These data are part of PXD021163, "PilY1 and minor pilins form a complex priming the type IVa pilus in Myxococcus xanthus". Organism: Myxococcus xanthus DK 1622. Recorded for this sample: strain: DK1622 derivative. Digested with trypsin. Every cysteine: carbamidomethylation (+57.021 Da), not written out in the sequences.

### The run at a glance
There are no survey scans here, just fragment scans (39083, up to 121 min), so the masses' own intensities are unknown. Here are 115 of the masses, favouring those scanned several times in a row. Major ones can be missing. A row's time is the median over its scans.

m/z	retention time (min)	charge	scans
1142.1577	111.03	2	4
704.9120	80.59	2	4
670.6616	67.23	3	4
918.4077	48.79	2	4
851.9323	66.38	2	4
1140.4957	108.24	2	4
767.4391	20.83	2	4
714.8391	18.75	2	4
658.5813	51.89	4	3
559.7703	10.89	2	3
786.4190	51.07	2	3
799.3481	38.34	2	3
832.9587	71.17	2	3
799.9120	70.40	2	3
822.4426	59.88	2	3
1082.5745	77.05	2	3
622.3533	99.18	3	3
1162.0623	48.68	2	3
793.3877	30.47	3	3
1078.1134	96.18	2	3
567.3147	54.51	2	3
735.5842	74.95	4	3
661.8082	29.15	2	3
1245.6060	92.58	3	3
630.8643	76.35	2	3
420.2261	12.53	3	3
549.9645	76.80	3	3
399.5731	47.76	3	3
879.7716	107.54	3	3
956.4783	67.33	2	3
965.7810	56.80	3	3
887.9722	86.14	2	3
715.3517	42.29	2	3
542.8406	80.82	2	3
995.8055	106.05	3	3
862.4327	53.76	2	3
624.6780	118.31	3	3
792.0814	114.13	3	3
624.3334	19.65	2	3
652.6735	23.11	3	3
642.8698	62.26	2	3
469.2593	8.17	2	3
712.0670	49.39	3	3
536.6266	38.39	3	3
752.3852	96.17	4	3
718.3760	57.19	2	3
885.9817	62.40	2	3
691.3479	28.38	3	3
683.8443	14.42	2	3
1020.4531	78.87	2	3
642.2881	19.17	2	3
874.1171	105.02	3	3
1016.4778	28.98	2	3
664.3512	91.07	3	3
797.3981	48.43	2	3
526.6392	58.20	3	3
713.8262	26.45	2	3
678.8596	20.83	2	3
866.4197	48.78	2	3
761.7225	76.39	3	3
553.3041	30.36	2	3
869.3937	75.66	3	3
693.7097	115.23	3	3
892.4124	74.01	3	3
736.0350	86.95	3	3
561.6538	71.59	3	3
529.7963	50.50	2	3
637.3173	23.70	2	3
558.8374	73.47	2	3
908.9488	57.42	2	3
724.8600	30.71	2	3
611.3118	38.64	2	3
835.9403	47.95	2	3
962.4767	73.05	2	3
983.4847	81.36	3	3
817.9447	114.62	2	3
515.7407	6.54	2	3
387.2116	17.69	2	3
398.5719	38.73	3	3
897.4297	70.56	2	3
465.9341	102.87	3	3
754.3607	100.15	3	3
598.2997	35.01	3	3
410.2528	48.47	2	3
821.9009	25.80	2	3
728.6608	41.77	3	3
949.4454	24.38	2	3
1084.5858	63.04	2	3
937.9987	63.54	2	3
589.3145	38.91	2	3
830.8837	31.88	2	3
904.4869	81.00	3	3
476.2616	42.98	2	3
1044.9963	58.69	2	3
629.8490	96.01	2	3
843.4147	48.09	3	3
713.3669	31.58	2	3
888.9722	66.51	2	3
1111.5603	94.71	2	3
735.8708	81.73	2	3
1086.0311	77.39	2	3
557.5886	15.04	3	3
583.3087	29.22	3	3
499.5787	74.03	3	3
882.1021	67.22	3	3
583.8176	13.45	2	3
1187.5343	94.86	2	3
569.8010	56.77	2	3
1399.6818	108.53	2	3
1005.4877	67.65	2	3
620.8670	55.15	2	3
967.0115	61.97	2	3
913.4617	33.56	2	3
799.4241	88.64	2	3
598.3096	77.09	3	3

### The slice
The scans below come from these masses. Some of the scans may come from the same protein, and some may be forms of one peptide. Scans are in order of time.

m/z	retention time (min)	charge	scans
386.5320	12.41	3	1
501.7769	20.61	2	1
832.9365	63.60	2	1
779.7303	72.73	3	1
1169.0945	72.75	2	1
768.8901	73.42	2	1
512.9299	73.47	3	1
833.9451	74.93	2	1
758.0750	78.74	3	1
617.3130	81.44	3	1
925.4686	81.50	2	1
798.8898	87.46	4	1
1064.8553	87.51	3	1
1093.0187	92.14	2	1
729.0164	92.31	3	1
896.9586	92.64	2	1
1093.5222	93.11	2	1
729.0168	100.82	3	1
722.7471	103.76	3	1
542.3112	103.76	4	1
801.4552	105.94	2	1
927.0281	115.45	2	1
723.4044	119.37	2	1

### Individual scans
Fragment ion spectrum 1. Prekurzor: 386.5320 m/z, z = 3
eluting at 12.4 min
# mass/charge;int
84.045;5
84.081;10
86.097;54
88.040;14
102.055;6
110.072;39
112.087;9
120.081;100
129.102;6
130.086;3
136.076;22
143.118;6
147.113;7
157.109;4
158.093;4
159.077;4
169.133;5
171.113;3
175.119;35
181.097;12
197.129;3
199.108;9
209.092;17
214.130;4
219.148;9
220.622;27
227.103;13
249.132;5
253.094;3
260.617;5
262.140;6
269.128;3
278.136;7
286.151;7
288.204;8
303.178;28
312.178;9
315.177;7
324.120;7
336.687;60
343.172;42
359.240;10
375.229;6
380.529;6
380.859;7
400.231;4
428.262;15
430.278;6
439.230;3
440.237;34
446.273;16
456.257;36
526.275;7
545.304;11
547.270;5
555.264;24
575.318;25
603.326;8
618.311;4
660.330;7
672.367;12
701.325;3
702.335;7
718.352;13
Sequence: RGELFDHQR
ID confidence: firm, 99%
Peak identities: 84.045 Imm-E-H2O | 86.097 Imm-L/I | 88.040 Imm-D | 102.055 Imm-E | 110.072 Imm-H | 112.087 Imm-R-NH3 | 120.081 Imm-F | 157.109 y1-H2O+ | 158.093 y1-NH3+ | 175.119 y1+ | 214.130 b2+ | 220.622 y3++ | 253.094 internal DH | 269.128 y4-H2O++ | 278.136 y4++ | 286.151 y2-NH3+ | 303.178 y2+ | 315.177 a3+ | 343.172 b3+ | 380.529 p-H2O+++ | 380.859 p-NH3+++ | 428.262 a4+ | 439.230 b4-NH3+ | 440.237 y3+ | 456.257 b4+ | 555.264 y4+ | 603.326 b5+ | 701.325 b6-NH3+ | 702.335 y5+ | 718.352 b6+

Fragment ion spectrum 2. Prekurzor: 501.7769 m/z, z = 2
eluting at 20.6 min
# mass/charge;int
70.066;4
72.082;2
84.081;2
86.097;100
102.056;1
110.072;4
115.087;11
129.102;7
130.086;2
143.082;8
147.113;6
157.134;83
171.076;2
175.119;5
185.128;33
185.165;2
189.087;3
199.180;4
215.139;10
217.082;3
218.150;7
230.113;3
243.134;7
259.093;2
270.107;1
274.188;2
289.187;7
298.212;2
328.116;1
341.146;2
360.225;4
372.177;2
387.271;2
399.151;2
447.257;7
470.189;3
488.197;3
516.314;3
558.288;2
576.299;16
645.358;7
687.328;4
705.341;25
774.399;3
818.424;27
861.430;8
Sequence: AIIEESAAAK
ID confidence: firm, 99%
Peak identities: 84.081 Imm-K-NH3 | 86.097 Imm-L/I | 102.056 Imm-E | 115.087 internal AA-CO | 129.102 y1-H2O+ | 130.086 y1-NH3+ | 143.082 internal AA | 147.113 y1+ | 157.134 a2+ | 185.128 b2+ | 189.087 internal ES-CO | 215.139 internal IE-CO | 217.082 internal ES | 218.150 y2+ | 230.113 internal SAA | 243.134 internal IE | 259.093 internal EE | 289.187 y3+ | 298.212 b3+ | 360.225 y4+ | 372.177 internal IEE | 447.257 y5+ | 558.288 y6-H2O+ | 576.299 y6+ | 687.328 y7-H2O+ | 705.341 y7+ | 818.424 y8+

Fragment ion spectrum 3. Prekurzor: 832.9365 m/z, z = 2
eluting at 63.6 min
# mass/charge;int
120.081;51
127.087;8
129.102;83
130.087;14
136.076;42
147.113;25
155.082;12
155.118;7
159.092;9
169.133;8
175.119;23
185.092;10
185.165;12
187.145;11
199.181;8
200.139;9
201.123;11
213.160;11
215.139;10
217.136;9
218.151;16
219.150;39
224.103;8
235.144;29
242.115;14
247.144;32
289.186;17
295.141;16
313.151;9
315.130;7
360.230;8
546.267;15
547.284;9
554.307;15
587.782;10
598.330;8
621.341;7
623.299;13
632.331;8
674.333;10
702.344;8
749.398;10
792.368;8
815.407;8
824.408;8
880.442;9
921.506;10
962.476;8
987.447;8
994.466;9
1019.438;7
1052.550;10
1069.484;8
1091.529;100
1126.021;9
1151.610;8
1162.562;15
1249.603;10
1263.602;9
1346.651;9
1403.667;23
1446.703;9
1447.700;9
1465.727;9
Sequence: KAAQDVMAFETALAAK
ID confidence: firm, 99%
Peak identities: 120.081 Imm-F | 129.102 y1-H2O+ | 130.087 y1-NH3+ | 147.113 y1+ | 200.139 b2+ | 201.123 y2-NH3+ | 218.151 y2+ | 289.186 y3+ | 315.130 internal AQD | 546.267 b10++ | 587.782 b11-H2O++ | 623.299 b12-H2O++ | 815.407 b8+ | 921.506 y9+ | 962.476 b9+ | 1052.550 y10+ | 1091.529 b10+ | 1151.610 y11+ | 1249.603 y12-NH3+ | 1263.602 b12+ | 1465.727 y14+
Probably co-isolated: YVGPSAPNMQAFVER [z=2] - 175.119 y1+ | 749.398 y6+ | 1162.562 y10+ | 1346.651 y12+ | 1403.667 y13+

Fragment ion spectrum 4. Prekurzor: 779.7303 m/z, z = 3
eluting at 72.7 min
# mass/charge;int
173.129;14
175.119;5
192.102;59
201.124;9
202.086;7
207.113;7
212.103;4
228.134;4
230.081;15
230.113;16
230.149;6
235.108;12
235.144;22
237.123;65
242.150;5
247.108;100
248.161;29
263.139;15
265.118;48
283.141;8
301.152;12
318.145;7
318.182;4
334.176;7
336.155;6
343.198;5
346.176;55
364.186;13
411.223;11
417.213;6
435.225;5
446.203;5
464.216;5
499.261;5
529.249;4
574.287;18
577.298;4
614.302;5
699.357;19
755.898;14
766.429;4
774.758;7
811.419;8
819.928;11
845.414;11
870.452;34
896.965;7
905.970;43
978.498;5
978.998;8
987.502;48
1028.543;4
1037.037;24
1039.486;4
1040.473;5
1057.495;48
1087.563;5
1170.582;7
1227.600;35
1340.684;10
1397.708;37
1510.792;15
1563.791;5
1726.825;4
Sequence: YTVYATQLGLGLPDRDYYTK
ID confidence: firm, 99%
Peak identities: 173.129 internal TV-CO | 201.124 internal TV | 207.113 internal YA-CO | 212.103 internal TQ-H2O | 228.134 internal GLG | 230.113 internal TQ | 230.149 y2-H2O+ | 235.108 internal YA | 235.144 internal VY-CO | 237.123 a2+ | 242.150 internal QL | 247.108 b2-H2O+ | 248.161 y2+ | 263.139 internal VY | 265.118 b2+ | 283.141 internal ATQ-H2O | 301.152 internal ATQ | 334.176 internal VYA | 336.155 y5-H2O++ | 343.198 internal TQL | 346.176 b3-H2O+ | 364.186 b3+ | 411.223 y3+ | 435.225 internal TVYA | 464.216 internal YATQ | 529.249 y8++ | 574.287 y4+ | 614.302 y10++ | 699.357 y12++ | 755.898 y13++ | 811.419 y14-NH3++ | 819.928 y14++ | 845.414 y6+ | 870.452 y15++ | 896.965 y16-H2O++ | 905.970 y16++ | 978.498 y17-H2O++ | 978.998 y17-NH3++ | 987.502 y17++ | 1037.037 y18++ | 1039.486 y8-H2O+ | 1040.473 y8-NH3+ | 1057.495 y8+ | 1087.563 y19++ | 1170.582 y9+ | 1227.600 y10+ | 1340.684 y11+ | 1397.708 y12+ | 1510.792 y13+

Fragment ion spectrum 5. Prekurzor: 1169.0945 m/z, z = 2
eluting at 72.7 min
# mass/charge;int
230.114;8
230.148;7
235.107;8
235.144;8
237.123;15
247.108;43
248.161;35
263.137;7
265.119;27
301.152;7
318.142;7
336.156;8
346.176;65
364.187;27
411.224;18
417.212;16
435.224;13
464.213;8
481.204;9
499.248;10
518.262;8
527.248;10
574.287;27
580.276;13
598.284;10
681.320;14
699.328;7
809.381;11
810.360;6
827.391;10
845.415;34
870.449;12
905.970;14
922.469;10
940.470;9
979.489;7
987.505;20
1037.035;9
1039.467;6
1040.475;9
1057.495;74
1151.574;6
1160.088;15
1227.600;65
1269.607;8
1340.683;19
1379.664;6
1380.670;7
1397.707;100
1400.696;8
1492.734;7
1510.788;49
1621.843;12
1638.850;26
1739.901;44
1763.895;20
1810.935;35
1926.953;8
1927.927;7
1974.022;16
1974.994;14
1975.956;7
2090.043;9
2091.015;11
The same neutral mass as scan 4, at another charge and at about the same time. Recurring here: that scan's y10+, y11+, y12+, y13+, y15++, y16++, y17++ and y18++.
Sequence: YTVYATQLGLGLPDRDYYTK
ID confidence: firm, 99%
Peak identities: 230.114 internal TQ | 230.148 y2-H2O+ | 235.107 internal YA | 235.144 internal VY-CO | 237.123 a2+ | 247.108 b2-H2O+ | 248.161 y2+ | 263.137 internal VY | 265.119 b2+ | 301.152 internal ATQ | 336.156 internal YAT | 346.176 b3-H2O+ | 364.187 b3+ | 411.224 y3+ | 435.224 internal TVYA | 464.213 internal YATQ | 527.248 b4+ | 574.287 y4+ | 580.276 b5-H2O+ | 598.284 b5+ | 681.320 b6-H2O+ | 699.328 b6+ | 809.381 b7-H2O+ | 810.360 b7-NH3+ | 827.391 b7+ | 845.415 y6+ | 870.449 y15++ | 905.970 y16++ | 922.469 b8-H2O+ | 940.470 b8+ | 979.489 b9-H2O+ | 987.505 y17++ | 1037.035 y18++ | 1040.475 y8-NH3+ | 1057.495 y8+ | 1160.088 p-H2O++ | 1227.600 y10+ | 1340.683 y11+ | 1380.670 y12-NH3+ | 1397.707 y12+ | 1510.788 y13+ | 1638.850 y14+ | 1739.901 y15+ | 1763.895 b16+ | 1810.935 y16+ | 1926.953 b17+

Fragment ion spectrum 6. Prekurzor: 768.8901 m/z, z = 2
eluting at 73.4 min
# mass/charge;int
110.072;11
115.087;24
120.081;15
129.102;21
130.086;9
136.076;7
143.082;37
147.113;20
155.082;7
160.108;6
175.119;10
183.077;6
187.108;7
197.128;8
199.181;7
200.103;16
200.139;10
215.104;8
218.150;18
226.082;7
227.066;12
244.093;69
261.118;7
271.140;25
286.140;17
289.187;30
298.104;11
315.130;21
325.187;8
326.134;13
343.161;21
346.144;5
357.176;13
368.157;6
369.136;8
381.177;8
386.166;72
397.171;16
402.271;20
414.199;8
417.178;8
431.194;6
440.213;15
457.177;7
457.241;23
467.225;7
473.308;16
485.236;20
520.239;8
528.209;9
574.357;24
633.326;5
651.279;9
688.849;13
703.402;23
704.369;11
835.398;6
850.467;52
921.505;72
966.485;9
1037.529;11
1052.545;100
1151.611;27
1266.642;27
Compared with scan 3, the neutral mass is about 128.09 Da lighter. Shared peaks include scan 3's y1+, y2+, y3+, y9+, y10+ and y11+.
Sequence: AAQDVMAFETALAAK
ID confidence: firm, 99%
Peak identities: 115.087 a2+ | 120.081 Imm-F | 129.102 y1-H2O+ | 130.086 y1-NH3+ | 143.082 b2+ | 147.113 y1+ | 187.108 internal DV-CO | 200.103 internal AQ | 200.139 y2-H2O+ | 215.104 internal DV | 218.150 y2+ | 244.093 internal QD | 271.140 b3+ | 289.187 y3+ | 315.130 internal AQD | 343.161 internal QDV | 346.144 internal DVM | 368.157 b4-H2O+ | 369.136 b4-NH3+ | 386.166 b4+ | 402.271 y4+ | 414.199 internal AQDV | 417.178 internal DVMA | 457.241 a5+ | 467.225 b5-H2O+ | 473.308 y5+ | 485.236 b5+ | 574.357 y6+ | 688.849 y13-H2O++ | 703.402 y7+ | 850.467 y8+ | 921.505 y9+ | 1052.545 y10+ | 1151.611 y11+ | 1266.642 y12+

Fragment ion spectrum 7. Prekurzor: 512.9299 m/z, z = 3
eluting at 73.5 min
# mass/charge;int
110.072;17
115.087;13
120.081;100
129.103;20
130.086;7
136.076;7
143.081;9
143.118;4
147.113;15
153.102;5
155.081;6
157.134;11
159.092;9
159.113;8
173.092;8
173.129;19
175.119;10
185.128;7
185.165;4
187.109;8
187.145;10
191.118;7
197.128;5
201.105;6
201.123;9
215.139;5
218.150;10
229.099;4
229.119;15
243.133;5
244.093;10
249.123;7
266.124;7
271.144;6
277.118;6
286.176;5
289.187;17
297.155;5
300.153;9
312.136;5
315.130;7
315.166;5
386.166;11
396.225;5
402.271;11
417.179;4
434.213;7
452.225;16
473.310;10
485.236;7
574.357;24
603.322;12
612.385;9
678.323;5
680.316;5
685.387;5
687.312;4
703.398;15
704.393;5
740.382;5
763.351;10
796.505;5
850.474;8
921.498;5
The same neutral mass as scan 6, in a different charge state and at about the same time. Recurring here: scan 6's y2+, y3+, y4+, y5+, y6+, y7+, y8+ and y9+.
Sequence: AAQDVMAFETALAAK
ID confidence: firm, 99%
Peak identities: 115.087 a2+ | 120.081 Imm-F | 129.103 y1-H2O+ | 130.086 y1-NH3+ | 143.081 b2+ | 147.113 y1+ | 155.081 internal TA-H2O | 157.134 internal AL-CO | 173.092 internal TA | 185.128 internal AL | 201.123 y2-NH3+ | 218.150 y2+ | 244.093 internal QD | 249.123 internal FE-CO | 271.144 b3+ | 277.118 internal FE | 286.176 internal TAL | 289.187 y3+ | 315.130 internal AQD | 386.166 b4+ | 402.271 y4+ | 417.179 internal DVMA | 473.310 y5+ | 485.236 b5+ | 574.357 y6+ | 685.387 y7-H2O+ | 687.312 b7+ | 703.398 y7+ | 850.474 y8+ | 921.498 y9+

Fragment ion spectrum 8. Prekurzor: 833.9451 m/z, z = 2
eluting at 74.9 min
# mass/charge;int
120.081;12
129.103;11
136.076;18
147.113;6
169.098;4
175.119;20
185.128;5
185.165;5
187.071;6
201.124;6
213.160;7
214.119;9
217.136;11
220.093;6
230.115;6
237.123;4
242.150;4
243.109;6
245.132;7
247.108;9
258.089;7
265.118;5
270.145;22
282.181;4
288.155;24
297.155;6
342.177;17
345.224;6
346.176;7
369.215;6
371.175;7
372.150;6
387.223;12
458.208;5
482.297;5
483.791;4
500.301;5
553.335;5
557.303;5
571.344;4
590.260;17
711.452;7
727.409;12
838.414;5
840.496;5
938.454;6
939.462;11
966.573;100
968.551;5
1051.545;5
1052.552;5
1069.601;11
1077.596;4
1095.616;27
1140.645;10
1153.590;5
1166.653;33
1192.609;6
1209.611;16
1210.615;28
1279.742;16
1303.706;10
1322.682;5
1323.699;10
Compared with scan 4, this peptide measures about 670.29 Da lighter. Shared peaks include that scan's b2+. Moved by the same mass: scan 4's y6+ to 175.119 (y1+ here), y10+ to 557.303 (y5+ here), y12+ to 727.409 (y7+ here), y13+ to 840.496 (y8+ here).
Sequence: YTVYATQLGLGLPDR
ID confidence: firm, 99%
Peak identities: 136.076 Imm-Y | 175.119 y1+ | 237.123 a2+ | 247.108 b2-H2O+ | 265.118 b2+ | 346.176 b3-H2O+ | 557.303 y5+ | 727.409 y7+ | 840.496 y8+ | 968.551 y9+ | 1069.601 y10+ | 1140.645 y11+ | 1303.706 y12+
Probably co-isolated: VNQIGTLTETFDAVR [z=2] - 214.119 b2+ | 342.177 b3+ | 345.224 y3+ | 938.454 y8+ | 1051.545 y9+ | 1209.611 y11+

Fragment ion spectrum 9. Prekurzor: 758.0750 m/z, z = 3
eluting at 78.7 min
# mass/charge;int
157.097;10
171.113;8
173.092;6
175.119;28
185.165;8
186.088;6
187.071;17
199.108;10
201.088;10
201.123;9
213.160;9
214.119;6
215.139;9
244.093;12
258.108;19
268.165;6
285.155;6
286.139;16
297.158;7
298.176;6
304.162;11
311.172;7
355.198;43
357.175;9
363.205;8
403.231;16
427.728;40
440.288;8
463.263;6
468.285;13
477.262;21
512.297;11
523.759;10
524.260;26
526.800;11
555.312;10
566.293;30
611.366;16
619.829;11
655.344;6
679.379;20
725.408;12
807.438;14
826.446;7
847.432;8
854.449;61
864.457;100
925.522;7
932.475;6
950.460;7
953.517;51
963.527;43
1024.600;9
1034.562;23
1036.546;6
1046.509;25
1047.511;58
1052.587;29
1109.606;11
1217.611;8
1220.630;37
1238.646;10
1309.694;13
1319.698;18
Sequence: RGVAQVNEVVGEAVGQLYVER
ID confidence: firm, 99%
Peak identities: 157.097 internal GV | 171.113 internal VA | 173.092 internal EA-CO | 175.119 y1+ | 186.088 internal GQ | 187.071 internal GE | 201.088 internal EA | 214.119 internal VN | 244.093 internal NE | 258.108 internal GEA | 285.155 internal VGQ | 286.139 internal VGE | 304.162 y2+ | 357.175 internal VGEA | 363.205 b7++ | 403.231 y3+ | 427.728 b8++ | 477.262 b9++ | 512.297 b5+ | 526.800 b10++ | 555.312 b11++ | 566.293 y4+ | 611.366 b6+ | 619.829 b12++ | 655.344 b13++ | 679.379 y5+ | 725.408 b7+ | 807.438 y6+ | 847.432 y7-NH3+ | 854.449 b8+ | 864.457 y7+ | 925.522 a9+ | 953.517 b9+ | 963.527 y8+ | 1034.562 y9+ | 1052.587 b10+ | 1109.606 b11+ | 1220.630 y11+ | 1238.646 b12+ | 1309.694 b13+ | 1319.698 y12+

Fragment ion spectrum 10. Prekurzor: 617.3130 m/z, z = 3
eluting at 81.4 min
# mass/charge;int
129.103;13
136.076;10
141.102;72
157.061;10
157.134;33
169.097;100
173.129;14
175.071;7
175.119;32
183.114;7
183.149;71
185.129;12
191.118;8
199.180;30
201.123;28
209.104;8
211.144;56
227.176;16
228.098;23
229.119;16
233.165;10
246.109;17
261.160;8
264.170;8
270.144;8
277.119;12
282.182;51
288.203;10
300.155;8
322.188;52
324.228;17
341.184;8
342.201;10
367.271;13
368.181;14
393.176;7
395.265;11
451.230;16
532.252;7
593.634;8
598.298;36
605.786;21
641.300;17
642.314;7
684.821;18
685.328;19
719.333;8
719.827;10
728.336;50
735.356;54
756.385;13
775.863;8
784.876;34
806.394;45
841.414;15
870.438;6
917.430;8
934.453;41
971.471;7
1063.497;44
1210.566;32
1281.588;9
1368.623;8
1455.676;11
Sequence: APLLSSAFEQAHFEFR
ID confidence: firm, 99%
Peak identities: 141.102 a2+ | 157.061 internal SS-H2O | 169.097 b2+ | 173.129 internal LS-CO | 175.071 internal SS | 175.119 y1+ | 183.114 internal LS-H2O | 183.149 internal PL-CO | 199.180 internal LL-CO | 201.123 internal LS | 209.104 internal AH | 211.144 internal PL | 227.176 internal LL | 228.098 internal SSA-H2O | 246.109 internal SSA | 264.170 b3-H2O+ | 277.119 internal FE | 282.182 b3+ | 322.188 y2+ | 324.228 internal PLL | 367.271 a4+ | 368.181 y5++ | 393.176 internal SSAF | 395.265 b4+ | 451.230 y3+ | 532.252 y8++ | 593.634 y15+++ | 598.298 y4+ | 605.786 y9++ | 641.300 y10++ | 684.821 y11++ | 685.328 y11++ isotope | 719.333 y12-H2O++ | 719.827 y12-NH3++ | 728.336 y12++ | 735.356 y5+ | 784.876 y13++ | 806.394 y6+ | 841.414 y14++ | 917.430 y7-NH3+ | 934.453 y7+ | 1063.497 y8+ | 1210.566 y9+ | 1368.623 y11+ | 1455.676 y12+

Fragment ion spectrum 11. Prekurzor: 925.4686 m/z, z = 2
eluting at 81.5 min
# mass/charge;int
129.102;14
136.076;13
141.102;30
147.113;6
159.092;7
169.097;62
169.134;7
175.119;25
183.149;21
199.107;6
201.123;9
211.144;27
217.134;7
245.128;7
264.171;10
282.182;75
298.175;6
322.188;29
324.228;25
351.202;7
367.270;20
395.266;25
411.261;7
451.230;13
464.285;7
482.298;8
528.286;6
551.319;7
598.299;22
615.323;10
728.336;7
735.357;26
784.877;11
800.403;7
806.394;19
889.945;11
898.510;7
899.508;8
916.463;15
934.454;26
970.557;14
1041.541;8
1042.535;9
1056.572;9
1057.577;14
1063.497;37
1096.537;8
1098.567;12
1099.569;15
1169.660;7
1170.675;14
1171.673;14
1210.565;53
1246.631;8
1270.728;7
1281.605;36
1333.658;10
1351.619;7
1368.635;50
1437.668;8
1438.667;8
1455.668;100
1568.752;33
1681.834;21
Same neutral mass as scan 10, in a different charge state and at about the same time. Recurring here: scan 10's y6+, y7+, y8+, y9+, y11+, y12+, y12++ and y13++.
Sequence: APLLSSAFEQAHFEFR
ID confidence: firm, 99%
Peak identities: 141.102 a2+ | 169.097 b2+ | 175.119 y1+ | 183.149 internal PL-CO | 201.123 internal LS | 211.144 internal PL | 264.171 b3-H2O+ | 282.182 b3+ | 322.188 y2+ | 324.228 internal PLL | 367.270 a4+ | 395.266 b4+ | 411.261 internal PLLS | 451.230 y3+ | 464.285 b5-H2O+ | 482.298 b5+ | 551.319 b6-H2O+ | 598.299 y4+ | 728.336 y12++ | 735.357 y5+ | 784.877 y13++ | 806.394 y6+ | 889.945 y15++ | 934.454 y7+ | 1063.497 y8+ | 1210.565 y9+ | 1281.605 y10+ | 1351.619 y11-NH3+ | 1368.635 y11+ | 1437.668 y12-H2O+ | 1438.667 y12-H2O+ isotope | 1455.668 y12+ | 1568.752 y13+ | 1681.834 y14+
Probably co-isolated: MGQDFVLSAALVSPQGAR [z=2] - 528.286 y5+ | 615.323 y6+ | 898.510 y9+ | 1169.660 y12+

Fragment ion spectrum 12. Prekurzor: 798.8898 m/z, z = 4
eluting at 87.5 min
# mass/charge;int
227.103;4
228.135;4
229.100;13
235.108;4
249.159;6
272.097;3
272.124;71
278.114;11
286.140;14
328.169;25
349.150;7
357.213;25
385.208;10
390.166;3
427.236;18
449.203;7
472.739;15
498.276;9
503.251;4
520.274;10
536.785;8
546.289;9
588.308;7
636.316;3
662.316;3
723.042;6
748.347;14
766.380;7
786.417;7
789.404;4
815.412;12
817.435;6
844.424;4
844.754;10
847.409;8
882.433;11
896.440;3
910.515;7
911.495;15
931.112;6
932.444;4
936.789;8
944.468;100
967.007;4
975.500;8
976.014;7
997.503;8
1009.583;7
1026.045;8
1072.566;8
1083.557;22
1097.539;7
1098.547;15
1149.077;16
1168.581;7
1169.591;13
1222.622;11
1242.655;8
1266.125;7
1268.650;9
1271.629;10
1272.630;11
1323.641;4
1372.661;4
Sequence: VGDLYNSFMDTQHIESLGLKPVSDELER
ID confidence: good, 90%
Peak identities: 235.108 internal SF | 272.124 b3+ | 278.114 internal YN | 286.140 internal GDL | 349.150 internal NSF | 357.213 a4+ | 385.208 b4+ | 449.203 internal GDLY | 472.739 y8++ | 536.785 y9++ | 546.289 y4+ | 662.316 b6+ | 748.347 y6+ | 766.380 y20+++ | 786.417 y14++ | 815.412 y21+++ | 844.424 y22+++ | 844.754 b23+++ | 847.409 y7+ | 882.433 y23+++ | 911.495 y16++ | 936.789 y24+++ | 944.468 y8+ | 967.007 y17-NH3++ | 1026.045 y18++ | 1072.566 y9+ | 1083.557 y19++ | 1149.077 y20++ | 1222.622 y21++ | 1266.125 y22++

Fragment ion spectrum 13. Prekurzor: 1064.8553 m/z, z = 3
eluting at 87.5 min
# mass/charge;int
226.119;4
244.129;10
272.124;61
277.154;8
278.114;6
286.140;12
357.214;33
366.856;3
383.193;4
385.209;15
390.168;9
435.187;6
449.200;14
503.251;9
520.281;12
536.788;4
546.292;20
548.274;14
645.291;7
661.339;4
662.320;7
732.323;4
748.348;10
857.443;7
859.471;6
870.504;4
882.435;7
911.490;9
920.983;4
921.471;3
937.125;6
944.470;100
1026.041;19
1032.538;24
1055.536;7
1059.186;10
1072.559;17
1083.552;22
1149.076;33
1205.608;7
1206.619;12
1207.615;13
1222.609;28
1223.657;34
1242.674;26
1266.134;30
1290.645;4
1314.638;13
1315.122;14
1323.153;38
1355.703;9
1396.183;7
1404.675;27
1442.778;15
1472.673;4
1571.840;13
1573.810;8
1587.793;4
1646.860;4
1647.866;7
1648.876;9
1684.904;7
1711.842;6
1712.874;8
Same neutral mass as scan 12, at another charge and at about the same time. Shared peaks include scan 12's y9+, y9++, y16++, y18++, y19++, y20++, y21++ and y22++.
Sequence: VGDLYNSFMDTQHIESLGLKPVSDELER
ID confidence: firm, 99%
Peak identities: 244.129 a3+ | 272.124 b3+ | 277.154 internal LY | 278.114 internal YN | 286.140 internal GDL | 357.214 a4+ | 385.209 b4+ | 520.281 a5+ | 536.788 y9++ | 546.292 y4+ | 548.274 b5+ | 645.291 b6-NH3+ | 662.320 b6+ | 732.323 b7-NH3+ | 748.348 y6+ | 911.490 y16++ | 944.470 y8+ | 1026.041 y18++ | 1055.536 y9-NH3+ | 1059.186 p-NH3+++ | 1072.559 y9+ | 1083.552 y19++ | 1149.076 y20++ | 1222.609 y21++ | 1242.674 y11+ | 1266.134 y22++ | 1314.638 y23-NH3++ | 1315.122 b24-H2O++ | 1323.153 y23++ | 1396.183 y24-NH3++ | 1404.675 y24++ | 1442.778 y13+ | 1571.840 y14+ | 1684.904 y15+

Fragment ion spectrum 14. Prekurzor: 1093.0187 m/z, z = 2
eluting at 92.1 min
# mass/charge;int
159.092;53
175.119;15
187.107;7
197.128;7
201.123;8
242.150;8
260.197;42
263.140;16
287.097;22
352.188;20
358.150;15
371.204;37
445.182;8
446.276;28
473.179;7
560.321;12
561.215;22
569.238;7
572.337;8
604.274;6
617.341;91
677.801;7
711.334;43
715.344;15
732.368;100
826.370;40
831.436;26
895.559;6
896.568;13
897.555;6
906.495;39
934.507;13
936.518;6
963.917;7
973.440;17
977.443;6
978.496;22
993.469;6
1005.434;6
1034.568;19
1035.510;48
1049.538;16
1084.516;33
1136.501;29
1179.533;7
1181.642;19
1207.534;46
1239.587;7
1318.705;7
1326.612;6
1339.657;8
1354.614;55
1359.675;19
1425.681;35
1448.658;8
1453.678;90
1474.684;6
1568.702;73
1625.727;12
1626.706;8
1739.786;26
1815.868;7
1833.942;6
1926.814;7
Sequence: DVRPQDDFYAFVN[Deamidated]GNWLK
ID confidence: firm, 99%
Peak identities: 159.092 Imm-W | 187.107 a2+ | 260.197 y2+ | 287.097 internal N[Deamidated]GN | 358.150 internal GNW | 371.204 b3+ | 446.276 y3+ | 473.179 internal N[Deamidated]GNW | 560.321 y4+ | 604.274 b10++ | 617.341 y5+ | 677.801 b11++ | 711.334 b6+ | 715.344 y6-NH3+ | 732.368 y6+ | 826.370 b7+ | 831.436 y7+ | 973.440 b8+ | 978.496 y8+ | 1035.510 y17++ | 1049.538 y9+ | 1084.516 p-NH3++ | 1136.501 b9+ | 1207.534 b10+ | 1326.612 a11+ | 1354.614 b11+ | 1359.675 y11+ | 1425.681 a12+ | 1453.678 b12+ | 1474.684 y12+ | 1568.702 b13+ | 1625.727 b14+ | 1739.786 b15+

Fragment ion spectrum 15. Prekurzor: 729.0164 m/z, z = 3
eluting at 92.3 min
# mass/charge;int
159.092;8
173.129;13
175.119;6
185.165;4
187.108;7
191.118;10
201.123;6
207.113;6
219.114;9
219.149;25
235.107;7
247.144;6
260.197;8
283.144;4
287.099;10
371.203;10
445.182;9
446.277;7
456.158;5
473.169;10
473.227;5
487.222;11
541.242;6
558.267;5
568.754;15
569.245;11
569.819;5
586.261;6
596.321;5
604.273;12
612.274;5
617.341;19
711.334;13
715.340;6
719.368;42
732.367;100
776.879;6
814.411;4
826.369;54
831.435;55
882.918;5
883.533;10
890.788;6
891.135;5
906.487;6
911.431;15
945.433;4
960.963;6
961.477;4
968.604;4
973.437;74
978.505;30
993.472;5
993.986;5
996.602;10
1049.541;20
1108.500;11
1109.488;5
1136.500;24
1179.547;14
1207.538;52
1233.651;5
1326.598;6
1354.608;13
Same neutral mass as scan 14, at another charge and at about the same time. The peaks in common include scan 14's b11+, y2+, y3+, y5+, y6+, y7+, y8+ and y9+.
Sequence: DVRPQDDFYAFVN[Deamidated]GNWLK
ID confidence: good, 95%
Peak identities: 159.092 Imm-W | 187.108 a2+ | 191.118 internal AF-CO | 207.113 internal YA-CO | 219.114 internal AF | 219.149 internal FV-CO | 235.107 internal YA | 247.144 internal FV | 260.197 y2+ | 287.099 internal N[Deamidated]GN | 371.203 b3+ | 446.277 y3+ | 487.222 b8++ | 568.754 b9++ | 596.321 b5+ | 604.273 b10++ | 617.341 y5+ | 715.340 y6-NH3+ | 732.367 y6+ | 814.411 y7-NH3+ | 826.369 b7+ | 831.435 y7+ | 961.477 y8-NH3+ | 973.437 b8+ | 978.505 y8+ | 1049.541 y9+ | 1108.500 a9+ | 1136.500 b9+ | 1179.547 a10+ | 1207.538 b10+ | 1354.608 b11+

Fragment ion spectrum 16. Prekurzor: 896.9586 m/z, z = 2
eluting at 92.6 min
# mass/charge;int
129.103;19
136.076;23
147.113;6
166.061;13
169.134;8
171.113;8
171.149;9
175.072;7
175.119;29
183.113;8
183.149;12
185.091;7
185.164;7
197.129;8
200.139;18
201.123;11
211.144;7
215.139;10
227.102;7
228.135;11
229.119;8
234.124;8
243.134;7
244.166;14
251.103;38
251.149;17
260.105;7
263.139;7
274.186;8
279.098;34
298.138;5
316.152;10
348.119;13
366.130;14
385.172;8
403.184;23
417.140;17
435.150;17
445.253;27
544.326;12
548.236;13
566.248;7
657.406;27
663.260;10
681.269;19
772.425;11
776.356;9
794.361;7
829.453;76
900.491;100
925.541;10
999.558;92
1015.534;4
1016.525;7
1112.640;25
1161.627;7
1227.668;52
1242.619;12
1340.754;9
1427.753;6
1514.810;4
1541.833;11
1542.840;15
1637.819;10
Sequence: DYSSLDIVAGDLVGNVR
ID confidence: firm, 99%
Peak identities: 136.076 Imm-Y | 171.113 internal VA | 175.072 internal SS | 175.119 y1+ | 183.113 internal SL-H2O | 201.123 internal SL | 228.135 internal VAG | 229.119 internal LD | 251.103 a2+ | 274.186 y2+ | 279.098 b2+ | 298.138 internal SLD-H2O | 316.152 internal SLD | 348.119 b3-H2O+ | 366.130 b3+ | 403.184 internal SSLD | 435.150 b4-H2O+ | 445.253 y4+ | 544.326 y5+ | 548.236 b5-H2O+ | 566.248 b5+ | 657.406 y6+ | 663.260 b6-H2O+ | 681.269 b6+ | 772.425 y7+ | 776.356 b7-H2O+ | 794.361 b7+ | 829.453 y8+ | 900.491 y9+ | 999.558 y10+ | 1112.640 y11+ | 1227.668 y12+ | 1340.754 y13+ | 1514.810 y15+

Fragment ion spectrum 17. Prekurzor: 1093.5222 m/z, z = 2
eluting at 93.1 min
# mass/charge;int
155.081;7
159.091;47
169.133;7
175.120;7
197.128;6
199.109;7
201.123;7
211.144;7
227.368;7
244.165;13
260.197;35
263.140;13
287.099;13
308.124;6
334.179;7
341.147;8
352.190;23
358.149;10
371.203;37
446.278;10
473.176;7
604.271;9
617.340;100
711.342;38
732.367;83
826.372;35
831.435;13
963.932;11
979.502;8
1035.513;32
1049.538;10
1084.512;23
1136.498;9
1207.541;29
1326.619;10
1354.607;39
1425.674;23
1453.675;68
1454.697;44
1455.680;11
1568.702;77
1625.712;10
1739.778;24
Sequence: DVRPQDDFYAFVN[Deamidated]GNWLK selected as M+1
ID confidence: good, 90%
Peak identities: 159.091 Imm-W | 260.197 y2+ | 287.099 internal N[Deamidated]GN | 341.147 internal PQD | 358.149 internal GNW | 371.203 b3+ | 446.278 y3+ | 473.176 internal N[Deamidated]GNW | 604.271 b10++ | 617.340 y5+ | 711.342 b6+ | 732.367 y6+ | 826.372 b7+ | 831.435 y7+ | 1035.513 y17++ | 1049.538 y9+ | 1084.512 p-NH3++ | 1136.498 b9+ | 1207.541 b10+ | 1326.619 a11+ | 1354.607 b11+ | 1425.674 a12+ | 1453.675 b12+ | 1568.702 b13+ | 1625.712 b14+ | 1739.778 b15+

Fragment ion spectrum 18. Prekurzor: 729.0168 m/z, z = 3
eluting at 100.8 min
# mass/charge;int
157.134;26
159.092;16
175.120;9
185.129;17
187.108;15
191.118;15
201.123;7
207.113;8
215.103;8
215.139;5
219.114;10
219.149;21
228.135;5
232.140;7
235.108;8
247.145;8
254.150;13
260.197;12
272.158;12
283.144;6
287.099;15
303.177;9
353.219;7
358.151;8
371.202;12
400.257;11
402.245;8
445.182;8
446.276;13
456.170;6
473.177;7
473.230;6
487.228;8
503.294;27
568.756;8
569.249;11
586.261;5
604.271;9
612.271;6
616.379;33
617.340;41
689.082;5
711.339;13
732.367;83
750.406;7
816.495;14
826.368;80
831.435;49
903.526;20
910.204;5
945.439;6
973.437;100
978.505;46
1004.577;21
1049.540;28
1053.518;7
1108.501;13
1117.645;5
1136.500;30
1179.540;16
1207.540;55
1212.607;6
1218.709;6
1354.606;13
Same precursor as scan 15, but 9 min later. The peaks in common include scan 15's b11+, y2+, y3+, y5+, y6+, y7+, y8+ and y9+.
Sequence: DVRPQDDFYAFVN[Deamidated]GNWLK
ID confidence: firm, 98%
Peak identities: 159.092 Imm-W | 187.108 a2+ | 191.118 internal AF-CO | 207.113 internal YA-CO | 215.103 b2+ | 219.114 internal AF | 219.149 internal FV-CO | 235.108 internal YA | 247.145 internal FV | 260.197 y2+ | 287.099 internal N[Deamidated]GN | 358.151 internal GNW | 371.202 b3+ | 446.276 y3+ | 456.170 internal PQDD | 473.177 internal N[Deamidated]GNW | 487.228 b8++ | 568.756 b9++ | 604.271 b10++ | 617.340 y5+ | 711.339 b6+ | 732.367 y6+ | 826.368 b7+ | 831.435 y7+ | 945.439 a8+ | 973.437 b8+ | 978.505 y8+ | 1049.540 y9+ | 1108.501 a9+ | 1136.500 b9+ | 1179.540 a10+ | 1207.540 b10+ | 1212.607 y10+ | 1354.606 b11+

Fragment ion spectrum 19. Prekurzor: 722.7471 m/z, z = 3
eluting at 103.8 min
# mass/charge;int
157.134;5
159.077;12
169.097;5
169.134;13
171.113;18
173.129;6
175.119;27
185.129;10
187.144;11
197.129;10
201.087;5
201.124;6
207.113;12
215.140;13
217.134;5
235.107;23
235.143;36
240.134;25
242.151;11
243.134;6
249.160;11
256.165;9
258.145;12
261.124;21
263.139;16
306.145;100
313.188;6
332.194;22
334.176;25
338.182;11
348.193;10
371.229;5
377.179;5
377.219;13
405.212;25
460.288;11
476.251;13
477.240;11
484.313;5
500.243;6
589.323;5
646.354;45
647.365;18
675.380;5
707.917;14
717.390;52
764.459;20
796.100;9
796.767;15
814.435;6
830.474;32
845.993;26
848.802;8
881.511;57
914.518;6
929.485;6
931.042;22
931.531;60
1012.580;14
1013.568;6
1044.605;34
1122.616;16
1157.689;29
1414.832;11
Sequence: AAYVAYIEKLLTLAGEKNAK
ID confidence: firm, 99%
Peak identities: 157.134 internal LA-CO | 171.113 internal VA | 185.129 internal LA | 187.144 internal LT-CO | 197.129 internal LT-H2O | 201.124 y2-NH3+ | 207.113 internal AY-CO | 215.140 internal LT | 235.107 internal AY | 235.143 internal YV-CO | 240.134 internal EK-H2O | 242.151 internal LAG | 243.134 internal IE | 258.145 internal EK | 263.139 internal YV | 306.145 b3+ | 332.194 y3+ | 334.176 internal AYV | 348.193 internal AYI | 371.229 internal IEK | 377.219 a4+ | 405.212 b4+ | 460.288 y4+ | 476.251 b5+ | 484.313 internal IEKL | 646.354 y6+ | 707.917 y13++ | 717.390 y7+ | 764.459 y14++ | 830.474 y8+ | 845.993 y15++ | 881.511 y16++ | 931.042 y17++ | 931.531 y9+ | 1012.580 y18++ | 1044.605 y10+ | 1122.616 b10+ | 1157.689 y11+ | 1414.832 y13+

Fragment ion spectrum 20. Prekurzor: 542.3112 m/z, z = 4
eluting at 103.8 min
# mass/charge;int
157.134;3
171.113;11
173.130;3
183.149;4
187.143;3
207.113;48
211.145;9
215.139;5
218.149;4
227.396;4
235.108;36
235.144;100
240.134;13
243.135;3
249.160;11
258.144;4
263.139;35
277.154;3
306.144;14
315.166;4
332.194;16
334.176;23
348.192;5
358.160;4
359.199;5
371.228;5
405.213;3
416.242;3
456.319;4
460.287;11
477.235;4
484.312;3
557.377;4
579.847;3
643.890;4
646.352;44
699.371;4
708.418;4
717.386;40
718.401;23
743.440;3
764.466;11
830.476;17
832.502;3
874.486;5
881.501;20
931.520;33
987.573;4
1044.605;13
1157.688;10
Same neutral mass as scan 19, in a different charge state and at about the same time. The peaks in common include scan 19's y6+, y7+, y8+, y9+, y10+, y11+, y14++ and y16++.
Sequence: AAYVAYIEKLLTLAGEKNAK
ID confidence: firm, 99%
Peak identities: 218.149 y2+ | 306.144 b3+ | 315.166 y3-NH3+ | 332.194 y3+ | 334.176 internal AYV | 348.192 internal AYI | 359.199 y7++ | 371.228 internal IEK | 405.213 b4+ | 456.319 internal KLLT | 460.287 y4+ | 477.235 internal AYIE | 484.312 internal IEKL | 646.352 y6+ | 699.371 y7-H2O+ | 717.386 y7+ | 764.466 y14++ | 830.476 y8+ | 881.501 y16++ | 931.520 y9+ | 1044.605 y10+ | 1157.688 y11+

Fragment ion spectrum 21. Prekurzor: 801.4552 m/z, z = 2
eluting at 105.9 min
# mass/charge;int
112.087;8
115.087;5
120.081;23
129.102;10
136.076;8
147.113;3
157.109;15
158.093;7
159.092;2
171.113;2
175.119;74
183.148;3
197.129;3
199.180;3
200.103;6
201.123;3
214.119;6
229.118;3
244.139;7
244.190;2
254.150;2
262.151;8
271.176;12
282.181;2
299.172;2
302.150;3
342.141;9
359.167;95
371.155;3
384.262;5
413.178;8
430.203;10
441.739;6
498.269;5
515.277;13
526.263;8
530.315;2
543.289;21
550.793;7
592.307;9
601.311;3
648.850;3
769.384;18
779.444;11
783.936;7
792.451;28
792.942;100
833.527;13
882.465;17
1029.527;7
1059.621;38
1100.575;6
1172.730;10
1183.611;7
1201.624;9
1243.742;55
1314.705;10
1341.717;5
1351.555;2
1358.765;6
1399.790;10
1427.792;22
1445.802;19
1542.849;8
Sequence: RSDALPELFATLLR
ID confidence: firm, 99%
Peak identities: 112.087 Imm-R-NH3 | 120.081 Imm-F | 157.109 y1-H2O+ | 158.093 y1-NH3+ | 175.119 y1+ | 244.139 b2+ | 271.176 y2-NH3+ | 282.181 internal ALP | 342.141 b3-NH3+ | 359.167 b3+ | 384.262 y3-NH3+ | 413.178 b4-NH3+ | 430.203 b4+ | 441.739 b8++ | 515.277 b9++ | 526.263 b5-NH3+ | 530.315 y9++ | 543.289 b5+ | 550.793 b10++ | 592.307 b11-H2O++ | 601.311 b11++ | 648.850 b12-H2O++ | 769.384 b7+ | 792.451 p-H2O++ | 792.942 p-NH3++ | 833.527 y7+ | 882.465 b8+ | 1029.527 b9+ | 1059.621 y9+ | 1100.575 b10+ | 1183.611 b11-H2O+ | 1201.624 b11+ | 1243.742 y11+ | 1314.705 b12+ | 1358.765 y12+ | 1399.790 a13+ | 1427.792 b13+ | 1445.802 y13+

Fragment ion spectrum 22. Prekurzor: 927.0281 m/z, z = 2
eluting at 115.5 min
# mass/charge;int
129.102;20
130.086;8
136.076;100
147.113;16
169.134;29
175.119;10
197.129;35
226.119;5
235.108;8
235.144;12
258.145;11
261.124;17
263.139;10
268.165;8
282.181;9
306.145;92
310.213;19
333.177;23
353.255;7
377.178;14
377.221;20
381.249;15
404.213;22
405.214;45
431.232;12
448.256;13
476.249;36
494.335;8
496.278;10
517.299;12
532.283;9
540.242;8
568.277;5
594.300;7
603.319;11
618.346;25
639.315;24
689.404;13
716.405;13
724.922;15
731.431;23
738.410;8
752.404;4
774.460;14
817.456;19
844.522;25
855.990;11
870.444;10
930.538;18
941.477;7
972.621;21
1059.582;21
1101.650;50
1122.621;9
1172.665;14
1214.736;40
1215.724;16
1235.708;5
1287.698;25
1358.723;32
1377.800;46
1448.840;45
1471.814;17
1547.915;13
Relative to scan 20, the neutral mass is about 313.17 Da lighter. Recurring here: scan 20's b3+ and b4+. Moved by the same mass: that scan's y4+ to 147.113 (y1+ here), y6+ to 333.177 (y3+ here), y7+ to 404.213 (y4+ here), y8+ to 517.299 (y5+ here), y9+ to 618.346 (y6+ here).
Sequence: AAYVAYIEKLLTLAGEK
ID confidence: firm, 99%
Peak identities: 129.102 y1-H2O+ | 130.086 y1-NH3+ | 136.076 Imm-Y | 147.113 y1+ | 235.108 internal AY | 235.144 internal YV-CO | 258.145 y2-H2O+ | 263.139 internal YV | 306.145 b3+ | 333.177 y3+ | 377.221 a4+ | 404.213 y4+ | 405.214 b4+ | 448.256 a5+ | 476.249 b5+ | 517.299 y5+ | 618.346 y6+ | 639.315 b6+ | 689.404 y12++ | 724.922 y13++ | 731.431 y7+ | 752.404 b7+ | 774.460 y14++ | 844.522 y8+ | 855.990 y15++ | 972.621 y9+ | 1101.650 y10+ | 1122.621 b10+ | 1214.736 y11+ | 1235.708 b11+ | 1377.800 y12+ | 1448.840 y13+ | 1547.915 y14+

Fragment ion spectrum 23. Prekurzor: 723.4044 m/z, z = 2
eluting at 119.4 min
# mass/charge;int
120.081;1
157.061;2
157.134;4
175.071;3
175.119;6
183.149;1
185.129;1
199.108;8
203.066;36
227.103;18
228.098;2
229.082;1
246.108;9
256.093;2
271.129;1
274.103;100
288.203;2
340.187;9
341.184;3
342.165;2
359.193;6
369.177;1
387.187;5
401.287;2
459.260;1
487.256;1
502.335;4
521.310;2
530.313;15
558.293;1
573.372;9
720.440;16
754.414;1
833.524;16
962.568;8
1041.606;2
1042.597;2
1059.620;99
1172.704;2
Compared with scan 21, the neutral mass is about 156.10 Da lighter. The peaks in common include scan 21's y1+, y7+, y9+ and y9++. Moved by the same mass: that scan's b3+ to 203.066 (b2+ here), b4+ to 274.103 (b3+ here), b5+ to 387.187 (b4+ here).
Sequence: SDALPELFATLLR
ID confidence: firm, 99%
Peak identities: 120.081 Imm-F | 157.134 internal AL-CO | 175.071 a2+ | 175.119 y1+ | 185.129 internal AL | 199.108 internal PE-CO | 203.066 b2+ | 227.103 internal PE | 246.108 a3+ | 256.093 b3-H2O+ | 274.103 b3+ | 288.203 y2+ | 340.187 internal LPE | 359.193 a4+ | 369.177 b4-H2O+ | 387.187 b4+ | 401.287 y3+ | 487.256 internal PELF | 502.335 y4+ | 521.310 y9-H2O++ | 530.313 y9++ | 558.293 internal PELFA | 573.372 y5+ | 720.440 y6+ | 833.524 y7+ | 962.568 y8+ | 1041.606 y9-H2O+ | 1042.597 y9-NH3+ | 1059.620 y9+ | 1172.704 y10+

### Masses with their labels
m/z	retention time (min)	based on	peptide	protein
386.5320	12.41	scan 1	RGELFDHQR	Peptidase, M13 (Neprilysin) family (Q1D7L0)
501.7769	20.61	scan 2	AIIEESAAAK	Peptidase, M13 (Neprilysin) family (Q1D7L0)
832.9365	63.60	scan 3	KAAQDVMAFETALAAK	Peptidase, M13 (Neprilysin) family (Q1D7L0)
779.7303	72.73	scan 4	YTVYATQLGLGLPDRDYYTK	Peptidase, M13 (Neprilysin) family (Q1D7L0)
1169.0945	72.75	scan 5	YTVYATQLGLGLPDRDYYTK	Peptidase, M13 (Neprilysin) family (Q1D7L0)
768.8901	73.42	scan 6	AAQDVMAFETALAAK	Peptidase, M13 (Neprilysin) family (Q1D7L0)
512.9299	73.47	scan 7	AAQDVMAFETALAAK	Peptidase, M13 (Neprilysin) family (Q1D7L0)
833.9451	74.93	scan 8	YTVYATQLGLGLPDR	Peptidase, M13 (Neprilysin) family (Q1D7L0)
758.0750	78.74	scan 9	RGVAQVNEVVGEAVGQLYVER	Peptidase, M13 (Neprilysin) family (Q1D7L0)
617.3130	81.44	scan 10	APLLSSAFEQAHFEFR	Peptidase, M13 (Neprilysin) family (Q1D7L0)
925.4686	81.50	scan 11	APLLSSAFEQAHFEFR	Peptidase, M13 (Neprilysin) family (Q1D7L0)
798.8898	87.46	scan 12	VGDLYNSFMDTQHIESLGLKPVSDELER	Peptidase, M13 (Neprilysin) family (Q1D7L0)
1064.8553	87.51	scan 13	VGDLYNSFMDTQHIESLGLKPVSDELER	Peptidase, M13 (Neprilysin) family (Q1D7L0)
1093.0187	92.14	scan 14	DVRPQDDFYAFVN[Deamidated]GNWLK	Peptidase, M13 (Neprilysin) family (Q1D7L0)
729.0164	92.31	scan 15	DVRPQDDFYAFVN[Deamidated]GNWLK	Peptidase, M13 (Neprilysin) family (Q1D7L0)
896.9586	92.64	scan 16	DYSSLDIVAGDLVGNVR	Peptidase, M13 (Neprilysin) family (Q1D7L0)
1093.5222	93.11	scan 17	DVRPQDDFYAFVN[Deamidated]GNWLK selected as M+1	Peptidase, M13 (Neprilysin) family (Q1D7L0)
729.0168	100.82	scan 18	DVRPQDDFYAFVN[Deamidated]GNWLK	Peptidase, M13 (Neprilysin) family (Q1D7L0)
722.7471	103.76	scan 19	AAYVAYIEKLLTLAGEKNAK	Peptidase, M13 (Neprilysin) family (Q1D7L0)
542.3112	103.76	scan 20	AAYVAYIEKLLTLAGEKNAK	Peptidase, M13 (Neprilysin) family (Q1D7L0)
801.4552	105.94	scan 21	RSDALPELFATLLR	Peptidase, M13 (Neprilysin) family (Q1D7L0)
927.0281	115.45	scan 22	AAYVAYIEKLLTLAGEK	Peptidase, M13 (Neprilysin) family (Q1D7L0)
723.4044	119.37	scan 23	SDALPELFATLLR	Peptidase, M13 (Neprilysin) family (Q1D7L0)

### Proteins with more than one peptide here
- Scans 1, 2, 3, 4, 5, 6, 7, 8, 9, 10, 11, 12, 13, 14, 15, 16, 17, 18, 19, 20, 21, 22 and 23: 15 peptides of Peptidase, M13 (Neprilysin) family (MXAN_3160, Q1D7L0). These scans cover residues 66-83, 110-119, 130-157, 163-176, 197-216, 226-261, 343-358, 374-394 and 452-477 of its 703 residues.